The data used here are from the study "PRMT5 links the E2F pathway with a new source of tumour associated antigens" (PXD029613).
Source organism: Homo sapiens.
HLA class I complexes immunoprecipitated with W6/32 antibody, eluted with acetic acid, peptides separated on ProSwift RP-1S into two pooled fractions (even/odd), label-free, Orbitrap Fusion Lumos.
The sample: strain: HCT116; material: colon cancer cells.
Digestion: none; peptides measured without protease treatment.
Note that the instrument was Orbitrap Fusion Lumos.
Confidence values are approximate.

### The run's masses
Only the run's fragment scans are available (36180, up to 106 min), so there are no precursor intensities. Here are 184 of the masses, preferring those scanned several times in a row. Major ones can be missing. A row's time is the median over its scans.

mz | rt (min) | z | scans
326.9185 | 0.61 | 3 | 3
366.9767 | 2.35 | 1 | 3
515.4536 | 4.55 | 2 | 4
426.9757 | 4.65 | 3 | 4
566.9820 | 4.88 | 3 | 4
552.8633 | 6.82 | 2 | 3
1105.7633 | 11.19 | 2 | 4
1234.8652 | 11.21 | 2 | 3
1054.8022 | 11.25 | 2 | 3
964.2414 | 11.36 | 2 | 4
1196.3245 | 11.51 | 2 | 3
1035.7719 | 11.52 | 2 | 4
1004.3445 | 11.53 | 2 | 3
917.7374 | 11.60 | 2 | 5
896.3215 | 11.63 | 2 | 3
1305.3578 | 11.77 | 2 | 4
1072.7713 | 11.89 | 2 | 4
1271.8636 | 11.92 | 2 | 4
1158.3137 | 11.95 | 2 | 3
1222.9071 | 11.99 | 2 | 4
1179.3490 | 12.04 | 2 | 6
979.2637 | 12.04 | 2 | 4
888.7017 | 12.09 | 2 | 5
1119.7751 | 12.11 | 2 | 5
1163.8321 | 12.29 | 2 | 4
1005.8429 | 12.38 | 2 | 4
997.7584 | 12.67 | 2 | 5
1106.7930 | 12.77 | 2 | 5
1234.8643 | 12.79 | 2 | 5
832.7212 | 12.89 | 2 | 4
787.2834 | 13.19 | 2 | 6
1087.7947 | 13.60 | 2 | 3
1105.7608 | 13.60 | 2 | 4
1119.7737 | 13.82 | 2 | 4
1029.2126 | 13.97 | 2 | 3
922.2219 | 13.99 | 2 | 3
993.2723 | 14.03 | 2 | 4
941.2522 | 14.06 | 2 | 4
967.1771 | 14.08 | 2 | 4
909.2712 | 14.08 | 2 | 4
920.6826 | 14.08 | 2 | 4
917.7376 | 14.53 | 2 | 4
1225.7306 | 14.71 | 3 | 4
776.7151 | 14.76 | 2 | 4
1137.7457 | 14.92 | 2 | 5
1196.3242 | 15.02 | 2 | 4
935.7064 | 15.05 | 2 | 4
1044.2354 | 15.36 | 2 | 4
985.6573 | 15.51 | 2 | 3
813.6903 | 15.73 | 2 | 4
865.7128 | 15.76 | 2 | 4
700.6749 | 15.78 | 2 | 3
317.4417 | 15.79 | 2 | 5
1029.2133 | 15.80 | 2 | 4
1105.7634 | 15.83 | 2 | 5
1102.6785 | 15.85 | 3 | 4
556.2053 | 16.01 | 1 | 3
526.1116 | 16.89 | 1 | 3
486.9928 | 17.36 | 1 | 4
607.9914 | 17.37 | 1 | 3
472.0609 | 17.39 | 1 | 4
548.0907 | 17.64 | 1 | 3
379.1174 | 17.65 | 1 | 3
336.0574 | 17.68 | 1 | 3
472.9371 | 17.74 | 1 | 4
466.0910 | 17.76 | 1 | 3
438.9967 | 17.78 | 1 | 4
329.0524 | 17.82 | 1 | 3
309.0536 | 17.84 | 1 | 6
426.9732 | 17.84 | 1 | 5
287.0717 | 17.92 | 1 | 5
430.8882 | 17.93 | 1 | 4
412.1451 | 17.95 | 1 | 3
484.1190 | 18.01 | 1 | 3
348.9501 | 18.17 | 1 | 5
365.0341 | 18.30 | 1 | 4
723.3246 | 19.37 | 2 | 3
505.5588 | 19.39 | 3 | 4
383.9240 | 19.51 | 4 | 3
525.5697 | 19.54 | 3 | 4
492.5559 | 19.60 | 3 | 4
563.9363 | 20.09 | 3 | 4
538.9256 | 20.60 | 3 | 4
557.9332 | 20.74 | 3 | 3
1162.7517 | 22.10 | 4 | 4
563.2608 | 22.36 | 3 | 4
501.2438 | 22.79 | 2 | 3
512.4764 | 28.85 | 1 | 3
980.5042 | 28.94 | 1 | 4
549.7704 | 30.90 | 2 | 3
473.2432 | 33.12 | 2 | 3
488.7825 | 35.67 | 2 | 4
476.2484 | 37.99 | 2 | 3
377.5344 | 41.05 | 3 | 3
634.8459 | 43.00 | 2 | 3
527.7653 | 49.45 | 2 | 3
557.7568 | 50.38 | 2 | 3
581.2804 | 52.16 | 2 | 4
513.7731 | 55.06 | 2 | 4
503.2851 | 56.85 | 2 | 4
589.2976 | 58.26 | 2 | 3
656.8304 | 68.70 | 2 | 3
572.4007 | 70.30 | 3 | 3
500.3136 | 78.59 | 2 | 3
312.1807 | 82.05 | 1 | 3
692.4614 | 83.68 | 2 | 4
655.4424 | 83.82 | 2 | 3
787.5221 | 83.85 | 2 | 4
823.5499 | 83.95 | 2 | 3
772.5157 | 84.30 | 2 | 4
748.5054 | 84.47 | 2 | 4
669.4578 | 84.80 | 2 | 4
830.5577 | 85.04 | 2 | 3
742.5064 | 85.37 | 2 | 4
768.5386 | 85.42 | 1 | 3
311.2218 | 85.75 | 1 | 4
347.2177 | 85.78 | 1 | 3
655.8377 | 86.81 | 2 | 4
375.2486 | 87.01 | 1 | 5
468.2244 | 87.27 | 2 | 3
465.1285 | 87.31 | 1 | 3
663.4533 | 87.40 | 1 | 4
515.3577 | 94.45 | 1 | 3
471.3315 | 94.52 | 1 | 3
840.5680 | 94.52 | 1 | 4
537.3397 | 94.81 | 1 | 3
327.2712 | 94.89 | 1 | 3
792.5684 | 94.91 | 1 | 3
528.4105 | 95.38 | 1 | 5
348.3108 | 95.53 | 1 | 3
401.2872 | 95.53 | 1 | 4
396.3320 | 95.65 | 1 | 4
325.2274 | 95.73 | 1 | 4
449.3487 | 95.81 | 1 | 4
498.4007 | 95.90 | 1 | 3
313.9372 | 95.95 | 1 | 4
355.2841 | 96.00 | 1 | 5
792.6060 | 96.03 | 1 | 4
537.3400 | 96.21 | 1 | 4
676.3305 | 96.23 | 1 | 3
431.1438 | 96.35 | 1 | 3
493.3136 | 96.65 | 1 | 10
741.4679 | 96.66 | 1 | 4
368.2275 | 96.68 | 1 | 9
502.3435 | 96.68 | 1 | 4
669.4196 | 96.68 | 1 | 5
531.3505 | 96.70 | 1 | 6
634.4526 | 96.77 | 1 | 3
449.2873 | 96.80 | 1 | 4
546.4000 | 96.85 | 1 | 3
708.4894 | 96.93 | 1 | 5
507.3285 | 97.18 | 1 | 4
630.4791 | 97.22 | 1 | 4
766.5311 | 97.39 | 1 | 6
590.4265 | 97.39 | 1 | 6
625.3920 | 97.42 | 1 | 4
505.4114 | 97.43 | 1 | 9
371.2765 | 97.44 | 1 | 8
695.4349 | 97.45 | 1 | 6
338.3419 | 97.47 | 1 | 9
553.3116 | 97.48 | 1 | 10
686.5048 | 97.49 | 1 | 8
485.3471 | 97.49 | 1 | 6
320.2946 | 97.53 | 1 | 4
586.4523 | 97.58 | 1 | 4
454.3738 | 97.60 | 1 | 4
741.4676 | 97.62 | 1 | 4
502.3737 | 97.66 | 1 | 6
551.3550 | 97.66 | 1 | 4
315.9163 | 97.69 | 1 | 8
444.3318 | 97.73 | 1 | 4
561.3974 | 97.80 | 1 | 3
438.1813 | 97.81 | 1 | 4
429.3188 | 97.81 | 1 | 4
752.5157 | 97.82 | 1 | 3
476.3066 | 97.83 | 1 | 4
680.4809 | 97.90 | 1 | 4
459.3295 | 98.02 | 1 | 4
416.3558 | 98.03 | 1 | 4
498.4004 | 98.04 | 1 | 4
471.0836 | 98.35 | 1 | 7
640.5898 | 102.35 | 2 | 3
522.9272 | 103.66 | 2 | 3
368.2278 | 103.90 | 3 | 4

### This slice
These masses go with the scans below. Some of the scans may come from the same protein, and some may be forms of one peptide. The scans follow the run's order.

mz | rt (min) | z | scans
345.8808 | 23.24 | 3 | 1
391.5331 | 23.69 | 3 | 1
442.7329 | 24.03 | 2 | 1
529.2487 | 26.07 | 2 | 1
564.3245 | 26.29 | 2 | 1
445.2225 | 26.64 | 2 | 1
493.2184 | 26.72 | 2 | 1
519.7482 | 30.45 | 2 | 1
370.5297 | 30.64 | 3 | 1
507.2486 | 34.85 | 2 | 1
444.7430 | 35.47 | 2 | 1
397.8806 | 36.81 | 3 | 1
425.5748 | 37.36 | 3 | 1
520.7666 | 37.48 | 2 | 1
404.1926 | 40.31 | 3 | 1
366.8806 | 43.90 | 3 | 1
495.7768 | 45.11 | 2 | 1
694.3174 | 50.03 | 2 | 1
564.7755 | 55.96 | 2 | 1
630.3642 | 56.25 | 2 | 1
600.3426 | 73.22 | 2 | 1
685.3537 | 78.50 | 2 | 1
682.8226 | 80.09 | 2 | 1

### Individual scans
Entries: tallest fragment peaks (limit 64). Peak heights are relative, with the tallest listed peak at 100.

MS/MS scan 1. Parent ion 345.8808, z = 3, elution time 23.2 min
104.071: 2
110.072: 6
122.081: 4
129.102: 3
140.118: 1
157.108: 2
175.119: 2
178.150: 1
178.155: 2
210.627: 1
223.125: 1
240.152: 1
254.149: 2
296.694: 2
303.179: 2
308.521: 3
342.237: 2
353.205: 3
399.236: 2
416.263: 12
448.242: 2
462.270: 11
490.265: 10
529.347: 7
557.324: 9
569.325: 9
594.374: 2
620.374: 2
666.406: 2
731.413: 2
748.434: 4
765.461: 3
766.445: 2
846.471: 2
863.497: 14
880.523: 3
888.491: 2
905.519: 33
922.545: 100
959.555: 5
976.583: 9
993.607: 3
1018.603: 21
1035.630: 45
Matches:
1) RRGHIQRL, 0.99
Marked peaks:
y3	416.263
y4	529.347
y5	666.406
b2^2+	157.108
b4^2+	254.149
b5	620.374
b6	748.434
y3-NH3	399.236
b3-NH3	353.205
b4-NH3	490.265
b6-NH3	731.413
a3	342.237
precursor	1035.630
imm. H	110.072

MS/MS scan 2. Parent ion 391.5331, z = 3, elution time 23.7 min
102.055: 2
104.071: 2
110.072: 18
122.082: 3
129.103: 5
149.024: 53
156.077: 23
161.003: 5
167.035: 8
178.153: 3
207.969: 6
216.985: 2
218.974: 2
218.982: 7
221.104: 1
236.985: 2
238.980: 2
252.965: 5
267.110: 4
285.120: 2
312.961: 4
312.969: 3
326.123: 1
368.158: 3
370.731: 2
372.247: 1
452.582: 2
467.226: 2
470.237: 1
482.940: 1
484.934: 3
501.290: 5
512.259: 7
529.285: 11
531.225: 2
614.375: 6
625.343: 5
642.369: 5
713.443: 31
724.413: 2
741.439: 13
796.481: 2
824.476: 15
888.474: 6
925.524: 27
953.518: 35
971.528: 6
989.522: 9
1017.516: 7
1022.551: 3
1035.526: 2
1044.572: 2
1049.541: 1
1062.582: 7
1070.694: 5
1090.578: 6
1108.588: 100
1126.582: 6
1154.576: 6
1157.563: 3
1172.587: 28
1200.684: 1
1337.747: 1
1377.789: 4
Matches:
1) RRSEIVM[+15.9949]EH, 0.99
Marked peaks:
y1	156.077
y2	285.120
y4	531.225
b4	529.285
b5	642.369
b6	741.439
b7	888.474
b8	1017.516
y2-H2O	267.110
y3-CH4SO	368.158
y4-CH4SO	467.226
b4-NH3	512.259
b5-NH3	625.343
b6-NH3	724.413
b7-CH4SO	824.476
b8-CH4SO	953.518
a3	372.247
a4	501.290
a5	614.375
a6	713.443
a8	989.522
precursor	1172.587
imm. E	102.055
imm. H	110.072

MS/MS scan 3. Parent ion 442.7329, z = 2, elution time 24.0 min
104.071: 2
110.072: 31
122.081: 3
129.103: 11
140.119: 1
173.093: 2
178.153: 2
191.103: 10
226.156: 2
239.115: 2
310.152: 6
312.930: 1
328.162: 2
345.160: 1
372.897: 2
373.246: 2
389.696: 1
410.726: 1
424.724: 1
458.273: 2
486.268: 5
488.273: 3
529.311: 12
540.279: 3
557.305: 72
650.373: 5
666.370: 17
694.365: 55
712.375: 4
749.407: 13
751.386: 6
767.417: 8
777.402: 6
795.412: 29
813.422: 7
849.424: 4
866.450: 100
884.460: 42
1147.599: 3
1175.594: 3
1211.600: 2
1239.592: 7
Matches:
1) RESLAHTA, 0.99
Marked peaks:
y2	191.103
y3	328.162
b4	486.268
b5	557.305
b6	694.365
b7	795.412
y2-H2O	173.093
y3-H2O	310.152
b5-NH3	540.279
b7-H2O	777.402
b7-NH3^2+	389.696
a4	458.273
a5	529.311
a6	666.370
a7	767.417
precursor	884.460
HT internal	239.115
imm. H	110.072

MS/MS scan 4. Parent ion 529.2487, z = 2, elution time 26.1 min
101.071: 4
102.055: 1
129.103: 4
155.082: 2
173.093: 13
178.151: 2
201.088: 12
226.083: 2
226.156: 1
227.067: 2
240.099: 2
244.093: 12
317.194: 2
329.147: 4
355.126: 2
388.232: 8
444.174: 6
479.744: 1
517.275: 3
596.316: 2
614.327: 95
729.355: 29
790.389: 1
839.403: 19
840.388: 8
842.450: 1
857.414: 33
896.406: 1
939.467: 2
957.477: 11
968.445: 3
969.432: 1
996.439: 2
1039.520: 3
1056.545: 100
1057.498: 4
Matches:
1) AEQDPEARAA, 0.99
Marked peaks:
y3	317.194
y4	388.232
y5	517.275
y6	614.327
y7	729.355
y8	857.414
b2	201.088
b3	329.147
b4	444.174
b9	968.445
y6-H2O	596.316
y8-H2O	839.403
y8-NH3	840.388
y9-NH3	969.432
a2	173.093
precursor	1057.498
QD internal	244.093
imm. Q	101.071
imm. E	102.055

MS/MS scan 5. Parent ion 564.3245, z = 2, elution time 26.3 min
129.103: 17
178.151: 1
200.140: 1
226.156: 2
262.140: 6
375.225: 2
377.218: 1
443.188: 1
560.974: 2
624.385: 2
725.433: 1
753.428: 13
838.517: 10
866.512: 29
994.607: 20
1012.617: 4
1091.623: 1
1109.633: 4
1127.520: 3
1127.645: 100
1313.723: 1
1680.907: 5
Matches:
1) PKLREEIKD, 0.75
2) PRKIEEIKD, 0.15
Marked peaks, taking the likeliest candidate:
y2	262.140
y3	375.225
b2	226.156
b5	624.385
b6	753.428
b6^2+	377.218
b7	866.512
b8	994.607
a6	725.433
a7	838.517
precursor	1127.645

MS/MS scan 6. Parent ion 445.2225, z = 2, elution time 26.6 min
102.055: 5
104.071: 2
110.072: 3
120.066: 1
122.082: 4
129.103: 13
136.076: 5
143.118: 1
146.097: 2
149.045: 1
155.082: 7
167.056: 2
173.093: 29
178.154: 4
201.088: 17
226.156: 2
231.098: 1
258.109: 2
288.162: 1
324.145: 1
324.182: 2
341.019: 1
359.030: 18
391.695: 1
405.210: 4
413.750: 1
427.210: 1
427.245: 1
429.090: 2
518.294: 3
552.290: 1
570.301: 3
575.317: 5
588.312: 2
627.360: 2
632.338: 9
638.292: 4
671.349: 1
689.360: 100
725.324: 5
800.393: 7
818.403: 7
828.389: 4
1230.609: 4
Matches:
1) AEGGGLRET, 0.99
Marked peaks:
y1	120.066
y3	405.210
y4	518.294
y5	575.317
y5^2+	288.162
y6	632.338
y7	689.360
y8	818.403
b2	201.088
b3	258.109
y1-H2O	102.055
y2-H2O	231.098
y7-H2O	671.349
y8-H2O	800.393
a2	173.093

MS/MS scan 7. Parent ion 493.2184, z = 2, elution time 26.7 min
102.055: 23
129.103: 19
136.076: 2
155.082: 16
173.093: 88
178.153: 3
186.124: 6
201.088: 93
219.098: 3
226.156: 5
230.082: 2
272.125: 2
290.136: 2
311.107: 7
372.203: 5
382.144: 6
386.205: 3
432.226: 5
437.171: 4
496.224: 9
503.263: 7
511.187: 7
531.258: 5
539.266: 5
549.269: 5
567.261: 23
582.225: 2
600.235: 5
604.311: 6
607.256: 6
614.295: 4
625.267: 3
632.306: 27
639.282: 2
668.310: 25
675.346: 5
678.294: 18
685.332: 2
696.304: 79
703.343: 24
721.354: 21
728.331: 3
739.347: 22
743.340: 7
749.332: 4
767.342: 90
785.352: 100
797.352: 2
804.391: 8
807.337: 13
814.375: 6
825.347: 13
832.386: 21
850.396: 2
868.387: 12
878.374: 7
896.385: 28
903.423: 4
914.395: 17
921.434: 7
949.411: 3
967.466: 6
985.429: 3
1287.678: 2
Matches:
1) AEGKYM[+15.9949]AEA, 0.99
Marked peaks:
y2	219.098
y3	290.136
y4	437.171
y5	600.235
y6	728.331
y7	785.352
y8	914.395
b2	201.088
b4	386.205
b5	549.269
b6	696.304
b7	767.342
b8	896.385
y3-H2O	272.125
y5-H2O	582.225
y7-CH4SO	721.354
y8-CH4SO	850.396
b5-H2O	531.258
b6-CH4SO	632.306
b6-H2O	678.294
b7-CH4SO	703.343
b7-H2O	749.332
b8-CH4SO	832.386
b8-H2O	878.374
a2	173.093
a6	668.310
a7	739.347
a8	868.387
precursor	985.429
GK internal	186.124
YM[+15.9949] internal	311.107
YM[+15.9949]A internal	382.144
GKYM[+15.9949] internal	496.224
YM[+15.9949]AE internal	511.187
imm. E	102.055
imm. Y	136.076

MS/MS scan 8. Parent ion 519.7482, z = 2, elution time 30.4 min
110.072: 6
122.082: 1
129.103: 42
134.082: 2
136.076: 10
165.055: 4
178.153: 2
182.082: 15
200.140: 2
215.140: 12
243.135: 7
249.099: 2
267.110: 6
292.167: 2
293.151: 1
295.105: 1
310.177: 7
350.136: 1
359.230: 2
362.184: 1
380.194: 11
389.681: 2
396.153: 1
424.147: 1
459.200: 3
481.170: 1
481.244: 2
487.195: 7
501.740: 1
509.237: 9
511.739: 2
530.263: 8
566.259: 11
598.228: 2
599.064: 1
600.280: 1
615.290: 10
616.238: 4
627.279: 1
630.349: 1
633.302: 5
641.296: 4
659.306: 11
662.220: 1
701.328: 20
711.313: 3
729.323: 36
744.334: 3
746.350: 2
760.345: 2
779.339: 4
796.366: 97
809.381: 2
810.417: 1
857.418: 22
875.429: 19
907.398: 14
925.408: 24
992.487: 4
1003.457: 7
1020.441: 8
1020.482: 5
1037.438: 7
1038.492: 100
Matches:
1) LEHEGYKY, 0.99
Marked peaks:
y1	182.082
y2	310.177
y4	530.263
y5	659.306
y6	796.366
y7	925.408
b2	243.135
b3	380.194
b4	509.237
b5	566.259
b6	729.323
b7	857.418
y2-H2O	292.167
y2-NH3	293.151
y5-H2O	641.296
y6-NH3	779.339
y6-H2O^2+	389.681
y7-H2O	907.398
b3-H2O	362.184
b6-H2O	711.313
a2	215.140
a4	481.244
a6	701.328
precursor	1038.492
EH-H2O internal	249.099
EH internal	267.110
EGY internal	350.136
EHE internal	396.153
HEGY internal	487.195
imm. H	110.072
imm. Y	136.076

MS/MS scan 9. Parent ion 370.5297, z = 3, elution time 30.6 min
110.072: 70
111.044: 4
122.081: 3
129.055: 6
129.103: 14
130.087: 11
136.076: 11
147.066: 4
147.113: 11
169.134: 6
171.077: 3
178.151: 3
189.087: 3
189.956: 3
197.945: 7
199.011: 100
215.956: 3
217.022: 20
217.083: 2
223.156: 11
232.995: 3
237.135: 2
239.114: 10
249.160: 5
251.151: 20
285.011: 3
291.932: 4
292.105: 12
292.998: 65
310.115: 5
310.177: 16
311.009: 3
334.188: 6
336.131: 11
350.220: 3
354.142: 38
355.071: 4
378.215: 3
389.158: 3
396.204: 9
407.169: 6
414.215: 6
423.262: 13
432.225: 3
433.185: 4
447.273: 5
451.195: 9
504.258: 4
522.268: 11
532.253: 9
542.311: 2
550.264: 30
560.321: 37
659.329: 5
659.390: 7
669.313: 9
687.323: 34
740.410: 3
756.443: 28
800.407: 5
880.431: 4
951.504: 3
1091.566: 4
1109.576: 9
Matches:
1) HTDPVHLYK, 0.99
Marked peaks:
y1	147.113
y2	310.177
y3	423.262
y4	560.321
y5	659.390
y6	756.443
b2	239.114
b3	354.142
b4	451.195
b5	550.264
b6	687.323
b7	800.407
y1-H2O	129.103
y1-NH3	130.087
y4-H2O	542.311
b3-H2O	336.131
b4-H2O	433.185
b5-H2O	532.253
b6-H2O	669.313
a5	522.268
a6	659.329
precursor	1109.576
TD-CO internal	189.087
TD internal	217.083
HL-CO internal	223.156
VH internal	237.135
HL internal	251.151
PVH internal	334.188
VHL internal	350.220
HLY internal	414.215
PVHL internal	447.273
imm. H	110.072
imm. Y	136.076

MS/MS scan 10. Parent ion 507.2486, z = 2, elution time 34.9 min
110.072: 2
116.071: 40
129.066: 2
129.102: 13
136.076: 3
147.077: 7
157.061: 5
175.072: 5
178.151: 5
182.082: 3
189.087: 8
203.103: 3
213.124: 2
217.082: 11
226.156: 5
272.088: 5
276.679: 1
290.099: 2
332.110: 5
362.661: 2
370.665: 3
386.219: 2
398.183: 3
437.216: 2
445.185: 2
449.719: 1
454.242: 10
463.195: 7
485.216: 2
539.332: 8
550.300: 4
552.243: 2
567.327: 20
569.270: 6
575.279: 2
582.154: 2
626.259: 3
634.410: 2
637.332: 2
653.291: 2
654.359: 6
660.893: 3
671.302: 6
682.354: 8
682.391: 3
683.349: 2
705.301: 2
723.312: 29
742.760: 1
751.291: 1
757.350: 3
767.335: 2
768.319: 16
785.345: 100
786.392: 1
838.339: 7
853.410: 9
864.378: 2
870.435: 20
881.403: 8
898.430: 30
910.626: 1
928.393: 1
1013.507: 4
Matches:
1) SEDPKNNIP, 0.95
Marked peaks:
y1	116.071
y6	682.391
b2	217.082
b3	332.110
b6	671.302
b7	785.345
b8	898.430
b8^2+	449.719
b6-H2O	653.291
b7-H2O	767.335
b7-NH3	768.319
b8-NH3	881.403
a2	189.087
a7	757.350
a8	870.435
PK internal	226.156
PKNN internal	454.242
PKNNI internal	567.327
Likely co-fragmented peptide: SSDPYHSGY/2 at m/z 506.70, with b2 175.072, y1 182.082, b3 290.099, y4 463.195, y5 626.259, y6 723.312, y7 838.339

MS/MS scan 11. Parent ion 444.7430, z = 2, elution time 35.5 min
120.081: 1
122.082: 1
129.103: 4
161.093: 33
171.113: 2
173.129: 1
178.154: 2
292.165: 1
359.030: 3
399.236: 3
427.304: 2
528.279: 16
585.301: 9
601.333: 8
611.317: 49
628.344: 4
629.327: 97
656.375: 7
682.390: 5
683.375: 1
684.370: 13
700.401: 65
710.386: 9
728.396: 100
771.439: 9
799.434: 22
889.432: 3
Matches:
1) RELETVAA, 0.99
Marked peaks:
y2	161.093
b3	399.236
b4	528.279
b5	629.327
b6	728.396
b7	799.434
b5-H2O	611.317
b6-H2O	710.386
a5	601.333
a6	700.401
a7	771.439
VA internal	171.113

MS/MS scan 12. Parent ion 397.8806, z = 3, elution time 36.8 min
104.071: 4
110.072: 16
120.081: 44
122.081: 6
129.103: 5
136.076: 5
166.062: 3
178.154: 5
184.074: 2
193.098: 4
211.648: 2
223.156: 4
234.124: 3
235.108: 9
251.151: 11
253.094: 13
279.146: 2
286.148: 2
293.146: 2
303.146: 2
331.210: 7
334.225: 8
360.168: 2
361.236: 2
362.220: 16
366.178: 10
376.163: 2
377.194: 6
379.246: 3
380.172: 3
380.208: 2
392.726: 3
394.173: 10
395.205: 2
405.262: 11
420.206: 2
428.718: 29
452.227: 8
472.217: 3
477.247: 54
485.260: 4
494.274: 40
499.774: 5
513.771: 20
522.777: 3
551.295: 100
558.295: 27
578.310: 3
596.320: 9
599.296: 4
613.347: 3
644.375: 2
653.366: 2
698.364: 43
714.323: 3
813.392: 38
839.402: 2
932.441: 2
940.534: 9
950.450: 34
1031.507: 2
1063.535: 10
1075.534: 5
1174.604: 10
Matches:
1) KLHDFGYRGV, 0.99
Marked peaks:
y3	331.210
y5	551.295
y7	813.392
y8	950.450
y9	1063.535
b3	379.246
b4	494.274
b6	698.364
y8-H2O	932.441
b3-H2O	361.236
b3-NH3	362.220
b4-NH3	477.247
precursor^2+	596.320
LH-CO internal	223.156
LH internal	251.151
HD internal	253.094
LHD internal	366.178
GYR internal	377.194
imm. H	110.072
imm. F	120.081
imm. Y	136.076

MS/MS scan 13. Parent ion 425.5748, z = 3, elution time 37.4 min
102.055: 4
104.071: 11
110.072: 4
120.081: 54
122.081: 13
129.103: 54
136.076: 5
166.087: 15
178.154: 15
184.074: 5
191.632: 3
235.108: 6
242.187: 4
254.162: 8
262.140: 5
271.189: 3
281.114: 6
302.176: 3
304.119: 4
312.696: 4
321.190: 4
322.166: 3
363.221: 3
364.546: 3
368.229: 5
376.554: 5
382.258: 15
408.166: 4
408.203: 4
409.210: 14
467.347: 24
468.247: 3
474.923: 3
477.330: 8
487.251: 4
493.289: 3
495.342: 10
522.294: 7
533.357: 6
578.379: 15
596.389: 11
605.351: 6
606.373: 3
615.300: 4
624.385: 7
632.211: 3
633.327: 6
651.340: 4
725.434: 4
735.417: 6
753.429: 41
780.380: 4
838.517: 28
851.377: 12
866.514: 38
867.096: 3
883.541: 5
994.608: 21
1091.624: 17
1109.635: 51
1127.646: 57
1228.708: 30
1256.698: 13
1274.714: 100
Matches:
1) PRKIEEIKDF, 0.98
Marked peaks:
y1	166.087
y2	281.114
y3	409.210
y4	522.294
y5	651.340
y6	780.380
b2	254.162
b3	382.258
b3^2+	191.632
b4	495.342
b5	624.385
b5^2+	312.696
b6	753.429
b7	866.514
b8	994.608
b9	1109.635
y5-H2O	633.327
b4-H2O	477.330
b5-H2O	606.373
b6-H2O	735.417
b9-H2O	1091.624
a4	467.347
a5	596.389
a6	725.434
a7	838.517
precursor	1274.714
KI internal	242.187
imm. E	102.055
imm. F	120.081

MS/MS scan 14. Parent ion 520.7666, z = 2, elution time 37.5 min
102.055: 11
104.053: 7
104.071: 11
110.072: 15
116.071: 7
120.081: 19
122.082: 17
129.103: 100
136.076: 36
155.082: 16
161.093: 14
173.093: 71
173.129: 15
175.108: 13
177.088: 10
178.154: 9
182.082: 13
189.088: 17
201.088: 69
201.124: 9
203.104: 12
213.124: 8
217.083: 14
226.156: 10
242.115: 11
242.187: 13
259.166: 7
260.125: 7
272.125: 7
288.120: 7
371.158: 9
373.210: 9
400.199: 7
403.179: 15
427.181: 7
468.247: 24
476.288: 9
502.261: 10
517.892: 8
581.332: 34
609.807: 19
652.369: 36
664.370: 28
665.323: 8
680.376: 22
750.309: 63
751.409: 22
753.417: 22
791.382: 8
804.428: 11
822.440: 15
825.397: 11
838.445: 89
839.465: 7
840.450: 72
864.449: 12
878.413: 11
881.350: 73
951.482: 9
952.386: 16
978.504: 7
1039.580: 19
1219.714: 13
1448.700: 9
Matches:
1) AESTALKYSA, 0.99
Marked peaks:
y2	177.088
y4	468.247
y5	581.332
y6	652.369
y7	753.417
y8	840.450
b2	201.088
b3	288.120
b8	864.449
b9	951.482
y8-H2O	822.440
b4-H2O	371.158
a2	173.093
a3	260.125
STAL internal	373.210
ALKY internal	476.288
imm. E	102.055
imm. Y	136.076

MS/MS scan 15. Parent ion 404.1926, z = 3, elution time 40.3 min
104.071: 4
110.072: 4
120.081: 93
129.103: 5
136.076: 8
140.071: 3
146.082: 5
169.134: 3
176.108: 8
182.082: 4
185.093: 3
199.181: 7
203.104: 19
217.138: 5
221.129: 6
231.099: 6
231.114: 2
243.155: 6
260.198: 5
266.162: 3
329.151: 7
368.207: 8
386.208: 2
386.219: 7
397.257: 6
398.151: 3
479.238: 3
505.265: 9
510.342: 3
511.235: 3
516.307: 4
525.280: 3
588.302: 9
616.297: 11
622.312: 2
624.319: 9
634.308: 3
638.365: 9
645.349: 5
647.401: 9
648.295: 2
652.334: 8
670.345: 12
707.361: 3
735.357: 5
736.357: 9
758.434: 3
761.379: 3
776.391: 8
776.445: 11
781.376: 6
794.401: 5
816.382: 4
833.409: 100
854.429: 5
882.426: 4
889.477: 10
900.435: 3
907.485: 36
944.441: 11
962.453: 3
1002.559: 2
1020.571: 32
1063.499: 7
Matches:
1) FTEPNRHFY, 0.99
Marked peaks:
y1	182.082
y2	329.151
y4	622.312
y5	736.357
y6	833.409
y7	962.453
y8	1063.499
b7	882.426
y6-NH3	816.382
y7-H2O	944.441
b2-H2O	231.114
a2	221.129
a7	854.429
TE-CO internal	203.104
TE internal	231.099
PNR internal	368.207
PNRH internal	505.265
PNRHF internal	652.334
imm. H	110.072
imm. F	120.081
imm. Y	136.076

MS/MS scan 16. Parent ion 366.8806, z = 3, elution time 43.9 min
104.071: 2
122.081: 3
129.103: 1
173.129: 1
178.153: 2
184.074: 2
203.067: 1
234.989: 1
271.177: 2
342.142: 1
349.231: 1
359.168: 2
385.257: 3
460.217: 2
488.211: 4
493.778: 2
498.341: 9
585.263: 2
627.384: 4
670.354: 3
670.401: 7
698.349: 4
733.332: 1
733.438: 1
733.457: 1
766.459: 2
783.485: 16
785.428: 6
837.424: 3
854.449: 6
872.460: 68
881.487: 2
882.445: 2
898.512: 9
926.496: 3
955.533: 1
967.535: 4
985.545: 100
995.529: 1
Matches:
1) LSDREPLRL, 0.99
Marked peaks:
y4	498.341
y5	627.384
y6	783.485
y7	898.512
y8	985.545
b6	698.349
b8	967.535
y2-NH3	271.177
y6-NH3	766.459
y7-NH3	881.487
a2	173.129
a6	670.354
SD internal	203.067
SDR internal	359.168
SDRE internal	488.211

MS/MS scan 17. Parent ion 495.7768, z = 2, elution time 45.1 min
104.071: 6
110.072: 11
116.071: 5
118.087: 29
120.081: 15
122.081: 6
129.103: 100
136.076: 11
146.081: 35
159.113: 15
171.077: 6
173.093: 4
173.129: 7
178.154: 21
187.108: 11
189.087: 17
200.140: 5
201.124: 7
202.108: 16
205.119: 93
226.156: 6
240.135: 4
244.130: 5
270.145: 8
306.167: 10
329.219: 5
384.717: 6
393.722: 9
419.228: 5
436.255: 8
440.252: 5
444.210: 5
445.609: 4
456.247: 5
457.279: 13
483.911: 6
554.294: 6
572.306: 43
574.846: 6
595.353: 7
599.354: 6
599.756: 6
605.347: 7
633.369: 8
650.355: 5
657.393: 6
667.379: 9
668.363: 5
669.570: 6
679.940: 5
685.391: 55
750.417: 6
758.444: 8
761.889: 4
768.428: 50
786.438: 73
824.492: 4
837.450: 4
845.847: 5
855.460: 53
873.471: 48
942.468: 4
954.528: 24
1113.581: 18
Matches:
1) KTVQDLTSV, 0.99
Marked peaks:
y1	118.087
y2	205.119
y3	306.167
b3	329.219
b4	457.279
b5	572.306
b6	685.391
b7	786.438
b7^2+	393.722
b8	873.471
y2-H2O	187.108
b4-NH3	440.252
b5-H2O	554.294
b6-H2O	667.379
b6-NH3	668.363
b7-H2O	768.428
b7-H2O^2+	384.717
b8-H2O	855.460
a6	657.393
a7	758.444
TS-H2O internal	171.077
TV-CO internal	173.129
TS internal	189.087
TV internal	201.124
TVQD internal	444.210
VQDL internal	456.247

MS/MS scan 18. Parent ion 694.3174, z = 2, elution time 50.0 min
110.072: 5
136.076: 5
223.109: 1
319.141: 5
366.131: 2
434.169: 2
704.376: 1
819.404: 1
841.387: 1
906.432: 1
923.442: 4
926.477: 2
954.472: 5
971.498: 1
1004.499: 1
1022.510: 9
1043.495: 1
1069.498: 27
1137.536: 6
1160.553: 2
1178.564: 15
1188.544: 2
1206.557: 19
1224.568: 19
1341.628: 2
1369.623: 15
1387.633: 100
Matches:
1) YSDVGRYIDHY, 0.99
Marked peaks:
y2	319.141
y3	434.169
y7	923.442
y8	1022.510
y9	1137.536
y10	1224.568
b3	366.131
b7	841.387
b8	954.472
b9	1069.498
b10	1206.557
y8-H2O	1004.499
b10-H2O	1188.544
a2	223.109
a8	926.477
a10	1178.564
precursor	1387.633
imm. H	110.072
imm. Y	136.076

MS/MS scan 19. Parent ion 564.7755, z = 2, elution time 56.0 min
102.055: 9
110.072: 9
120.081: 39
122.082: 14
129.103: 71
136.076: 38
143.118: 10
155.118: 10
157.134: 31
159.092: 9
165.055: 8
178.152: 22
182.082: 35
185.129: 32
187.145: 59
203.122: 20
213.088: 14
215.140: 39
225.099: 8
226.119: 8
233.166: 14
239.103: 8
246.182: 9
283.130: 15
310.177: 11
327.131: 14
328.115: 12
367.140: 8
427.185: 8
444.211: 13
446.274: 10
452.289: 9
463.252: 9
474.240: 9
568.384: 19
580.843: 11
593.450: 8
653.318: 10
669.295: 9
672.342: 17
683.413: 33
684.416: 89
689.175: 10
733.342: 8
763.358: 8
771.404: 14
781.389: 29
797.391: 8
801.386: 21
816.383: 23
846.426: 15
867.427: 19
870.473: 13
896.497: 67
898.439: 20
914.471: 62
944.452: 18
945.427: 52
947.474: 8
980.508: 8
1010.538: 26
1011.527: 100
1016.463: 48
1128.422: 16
Matches:
1) VMDKMQLTY, 0.90
Marked peaks:
y1	182.082
y2	283.130
y7	898.439
b4	474.240
b6	733.342
b7	846.426
b8	947.474
a2	203.122
imm. Y	136.076

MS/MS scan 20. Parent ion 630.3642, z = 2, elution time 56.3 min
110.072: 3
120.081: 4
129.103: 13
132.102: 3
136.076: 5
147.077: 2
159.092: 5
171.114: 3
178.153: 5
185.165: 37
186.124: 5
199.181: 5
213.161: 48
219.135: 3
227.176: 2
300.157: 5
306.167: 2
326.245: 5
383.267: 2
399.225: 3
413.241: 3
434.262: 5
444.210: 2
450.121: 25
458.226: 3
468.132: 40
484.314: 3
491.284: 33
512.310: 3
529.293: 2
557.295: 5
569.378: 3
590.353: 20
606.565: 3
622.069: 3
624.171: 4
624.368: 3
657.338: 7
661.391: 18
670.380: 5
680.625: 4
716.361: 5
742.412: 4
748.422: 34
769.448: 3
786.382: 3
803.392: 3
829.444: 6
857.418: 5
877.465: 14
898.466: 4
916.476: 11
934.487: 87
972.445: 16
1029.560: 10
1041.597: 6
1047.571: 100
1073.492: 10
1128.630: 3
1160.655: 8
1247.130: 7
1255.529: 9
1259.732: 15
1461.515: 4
Matches:
1) VLLGESAVGKSSL, 0.99
Marked peaks:
y1	132.102
y2	219.135
y3	306.167
y4	434.262
y5	491.284
y6	590.353
y7	661.391
y8	748.422
y9	877.465
y10	934.487
y11	1047.571
y12	1160.655
b2	213.161
b3	326.245
b4	383.267
b5	512.310
b7	670.380
b8	769.448
b11	1041.597
b12	1128.630
y10-H2O	916.476
y11-H2O	1029.560
a2	185.165
a5	484.314
precursor	1259.732
LG internal	171.114
GK internal	186.124
LL-CO internal	199.181
LL internal	227.176
LGE internal	300.157
LLGE internal	413.241

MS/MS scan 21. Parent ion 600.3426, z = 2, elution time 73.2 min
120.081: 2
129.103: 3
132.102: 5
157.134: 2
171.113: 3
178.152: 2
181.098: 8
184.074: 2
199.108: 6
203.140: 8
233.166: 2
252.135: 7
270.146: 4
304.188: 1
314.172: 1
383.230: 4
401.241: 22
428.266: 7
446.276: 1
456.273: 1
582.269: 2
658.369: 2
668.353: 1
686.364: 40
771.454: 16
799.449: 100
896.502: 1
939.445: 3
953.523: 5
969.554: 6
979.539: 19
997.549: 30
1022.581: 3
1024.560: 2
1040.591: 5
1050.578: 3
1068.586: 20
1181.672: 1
Matches:
1) RLWTEIPTAI, 0.99
Marked peaks:
y1	132.102
y2	203.140
y3	304.188
y4	401.241
b3	456.273
b5	686.364
b6	799.449
b7	896.502
b8	997.549
b9	1068.586
y4-H2O	383.230
b5-H2O	668.353
b8-H2O	979.539
b9-H2O	1050.578
a5	658.369
a6	771.454
a8	969.554
a9	1040.591
PT-CO internal	171.113
PT-H2O internal	181.098
PT internal	199.108
PTA-H2O internal	252.135
PTA internal	270.146

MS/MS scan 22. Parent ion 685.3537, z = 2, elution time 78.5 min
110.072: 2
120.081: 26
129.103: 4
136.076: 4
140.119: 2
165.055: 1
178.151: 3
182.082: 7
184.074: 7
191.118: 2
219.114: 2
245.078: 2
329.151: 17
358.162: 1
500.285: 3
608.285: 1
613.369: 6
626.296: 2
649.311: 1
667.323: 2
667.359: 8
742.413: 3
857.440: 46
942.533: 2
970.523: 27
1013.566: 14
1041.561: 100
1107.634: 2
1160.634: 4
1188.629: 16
Matches:
1) RTEIIEDLAFY, 0.99
Marked peaks:
y1	182.082
y2	329.151
b4	500.285
b5	613.369
b6	742.413
b7	857.440
b8	970.523
b9	1041.561
b10	1188.629
a8	942.533
a9	1013.566
a10	1160.634
AF-CO internal	191.118
AF internal	219.114
ED internal	245.078
IED internal	358.162
imm. F	120.081
imm. Y	136.076

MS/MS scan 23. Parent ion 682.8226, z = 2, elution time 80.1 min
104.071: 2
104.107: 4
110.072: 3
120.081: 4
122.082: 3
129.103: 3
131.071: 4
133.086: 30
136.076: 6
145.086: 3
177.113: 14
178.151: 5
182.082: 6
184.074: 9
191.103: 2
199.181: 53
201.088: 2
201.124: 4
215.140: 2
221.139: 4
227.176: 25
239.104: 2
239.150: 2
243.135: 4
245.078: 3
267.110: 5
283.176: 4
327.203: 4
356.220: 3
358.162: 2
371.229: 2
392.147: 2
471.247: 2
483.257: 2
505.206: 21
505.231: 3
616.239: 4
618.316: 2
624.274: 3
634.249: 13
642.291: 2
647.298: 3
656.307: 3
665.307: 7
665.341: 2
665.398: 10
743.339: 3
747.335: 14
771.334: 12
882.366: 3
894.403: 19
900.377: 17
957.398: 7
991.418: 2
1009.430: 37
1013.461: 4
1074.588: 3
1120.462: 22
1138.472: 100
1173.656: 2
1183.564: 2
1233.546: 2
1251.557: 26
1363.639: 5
Matches:
1) LLEDFLEHEGY, 0.99
Marked peaks:
y1	182.082
y2	239.104
y4	505.206
y5	634.249
y6	747.335
y7	894.403
y8	1009.430
y9	1138.472
y10	1251.557
b2	227.176
b3	356.220
b4	471.247
b5	618.316
b10	1183.564
y5-H2O	616.239
y8-H2O	991.418
y9-H2O	1120.462
y10-H2O	1233.546
a2	199.181
LE-CO internal	215.140
LE internal	243.135
ED internal	245.078
EH internal	267.110
LED internal	358.162
EDF internal	392.147
LEDF internal	505.231
imm. H	110.072
imm. F	120.081
imm. Y	136.076

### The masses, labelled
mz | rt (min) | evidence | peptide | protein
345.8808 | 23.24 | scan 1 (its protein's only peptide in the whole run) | RRGHIQRL | GDPD5 (rests on one peptide)
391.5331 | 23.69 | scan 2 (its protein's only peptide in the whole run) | RRSEIVM[+15.9949]EH | HECTD1 (rests on one peptide)
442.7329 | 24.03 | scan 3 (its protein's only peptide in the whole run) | RESLAHTA | TBC1D2 (rests on one peptide)
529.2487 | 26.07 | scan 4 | AEQDPEARAA | NAPRT
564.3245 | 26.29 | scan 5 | PKLREEIKD (uncertain) | -
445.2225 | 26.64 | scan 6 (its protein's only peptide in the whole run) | AEGGGLRET | REXO1 (rests on one peptide)
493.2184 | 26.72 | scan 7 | AEGKYM[+15.9949]AEA | TOMM70
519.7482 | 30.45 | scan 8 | LEHEGYKY | CHD4
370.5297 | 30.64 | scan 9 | HTDPVHLYK | IQGAP3
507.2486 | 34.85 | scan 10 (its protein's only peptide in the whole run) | SEDPKNNIP | HCFC1 (rests on one peptide)
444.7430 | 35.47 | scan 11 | RELETVAA | NCLN
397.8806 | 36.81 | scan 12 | KLHDFGYRGV | NAMPT
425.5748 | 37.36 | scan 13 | PRKIEEIKDF | RPL38
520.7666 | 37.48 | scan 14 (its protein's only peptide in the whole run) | AESTALKYSA | DIS3L2 (rests on one peptide)
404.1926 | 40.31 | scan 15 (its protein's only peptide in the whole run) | FTEPNRHFY | FBXO33 (rests on one peptide)
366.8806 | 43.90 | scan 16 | LSDREPLRL | JAK1
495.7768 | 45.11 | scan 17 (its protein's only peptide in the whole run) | KTVQDLTSV | HSBP1 (rests on one peptide)
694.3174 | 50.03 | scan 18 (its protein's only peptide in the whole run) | YSDVGRYIDHY | FBXO3 (rests on one peptide)
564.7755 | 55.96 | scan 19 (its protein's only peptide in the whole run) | VMDKMQLTY | NIPAL2 (rests on one peptide)
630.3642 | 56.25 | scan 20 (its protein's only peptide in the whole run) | VLLGESAVGKSSL | RAB5A (or a close relative) (rests on one peptide)
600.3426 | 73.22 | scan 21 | RLWTEIPTAI | ITPR3
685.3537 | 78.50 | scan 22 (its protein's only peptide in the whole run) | RTEIIEDLAFY | TNPO3 (rests on one peptide)
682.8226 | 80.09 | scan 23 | LLEDFLEHEGY | CHD4

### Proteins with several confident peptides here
- Scans 8 and 23: 2 peptides of Chromodomain-helicase-DNA-binding protein 4 (CHD4, Q14839). These scans cover residues 1081-1093 of its 1912 residues.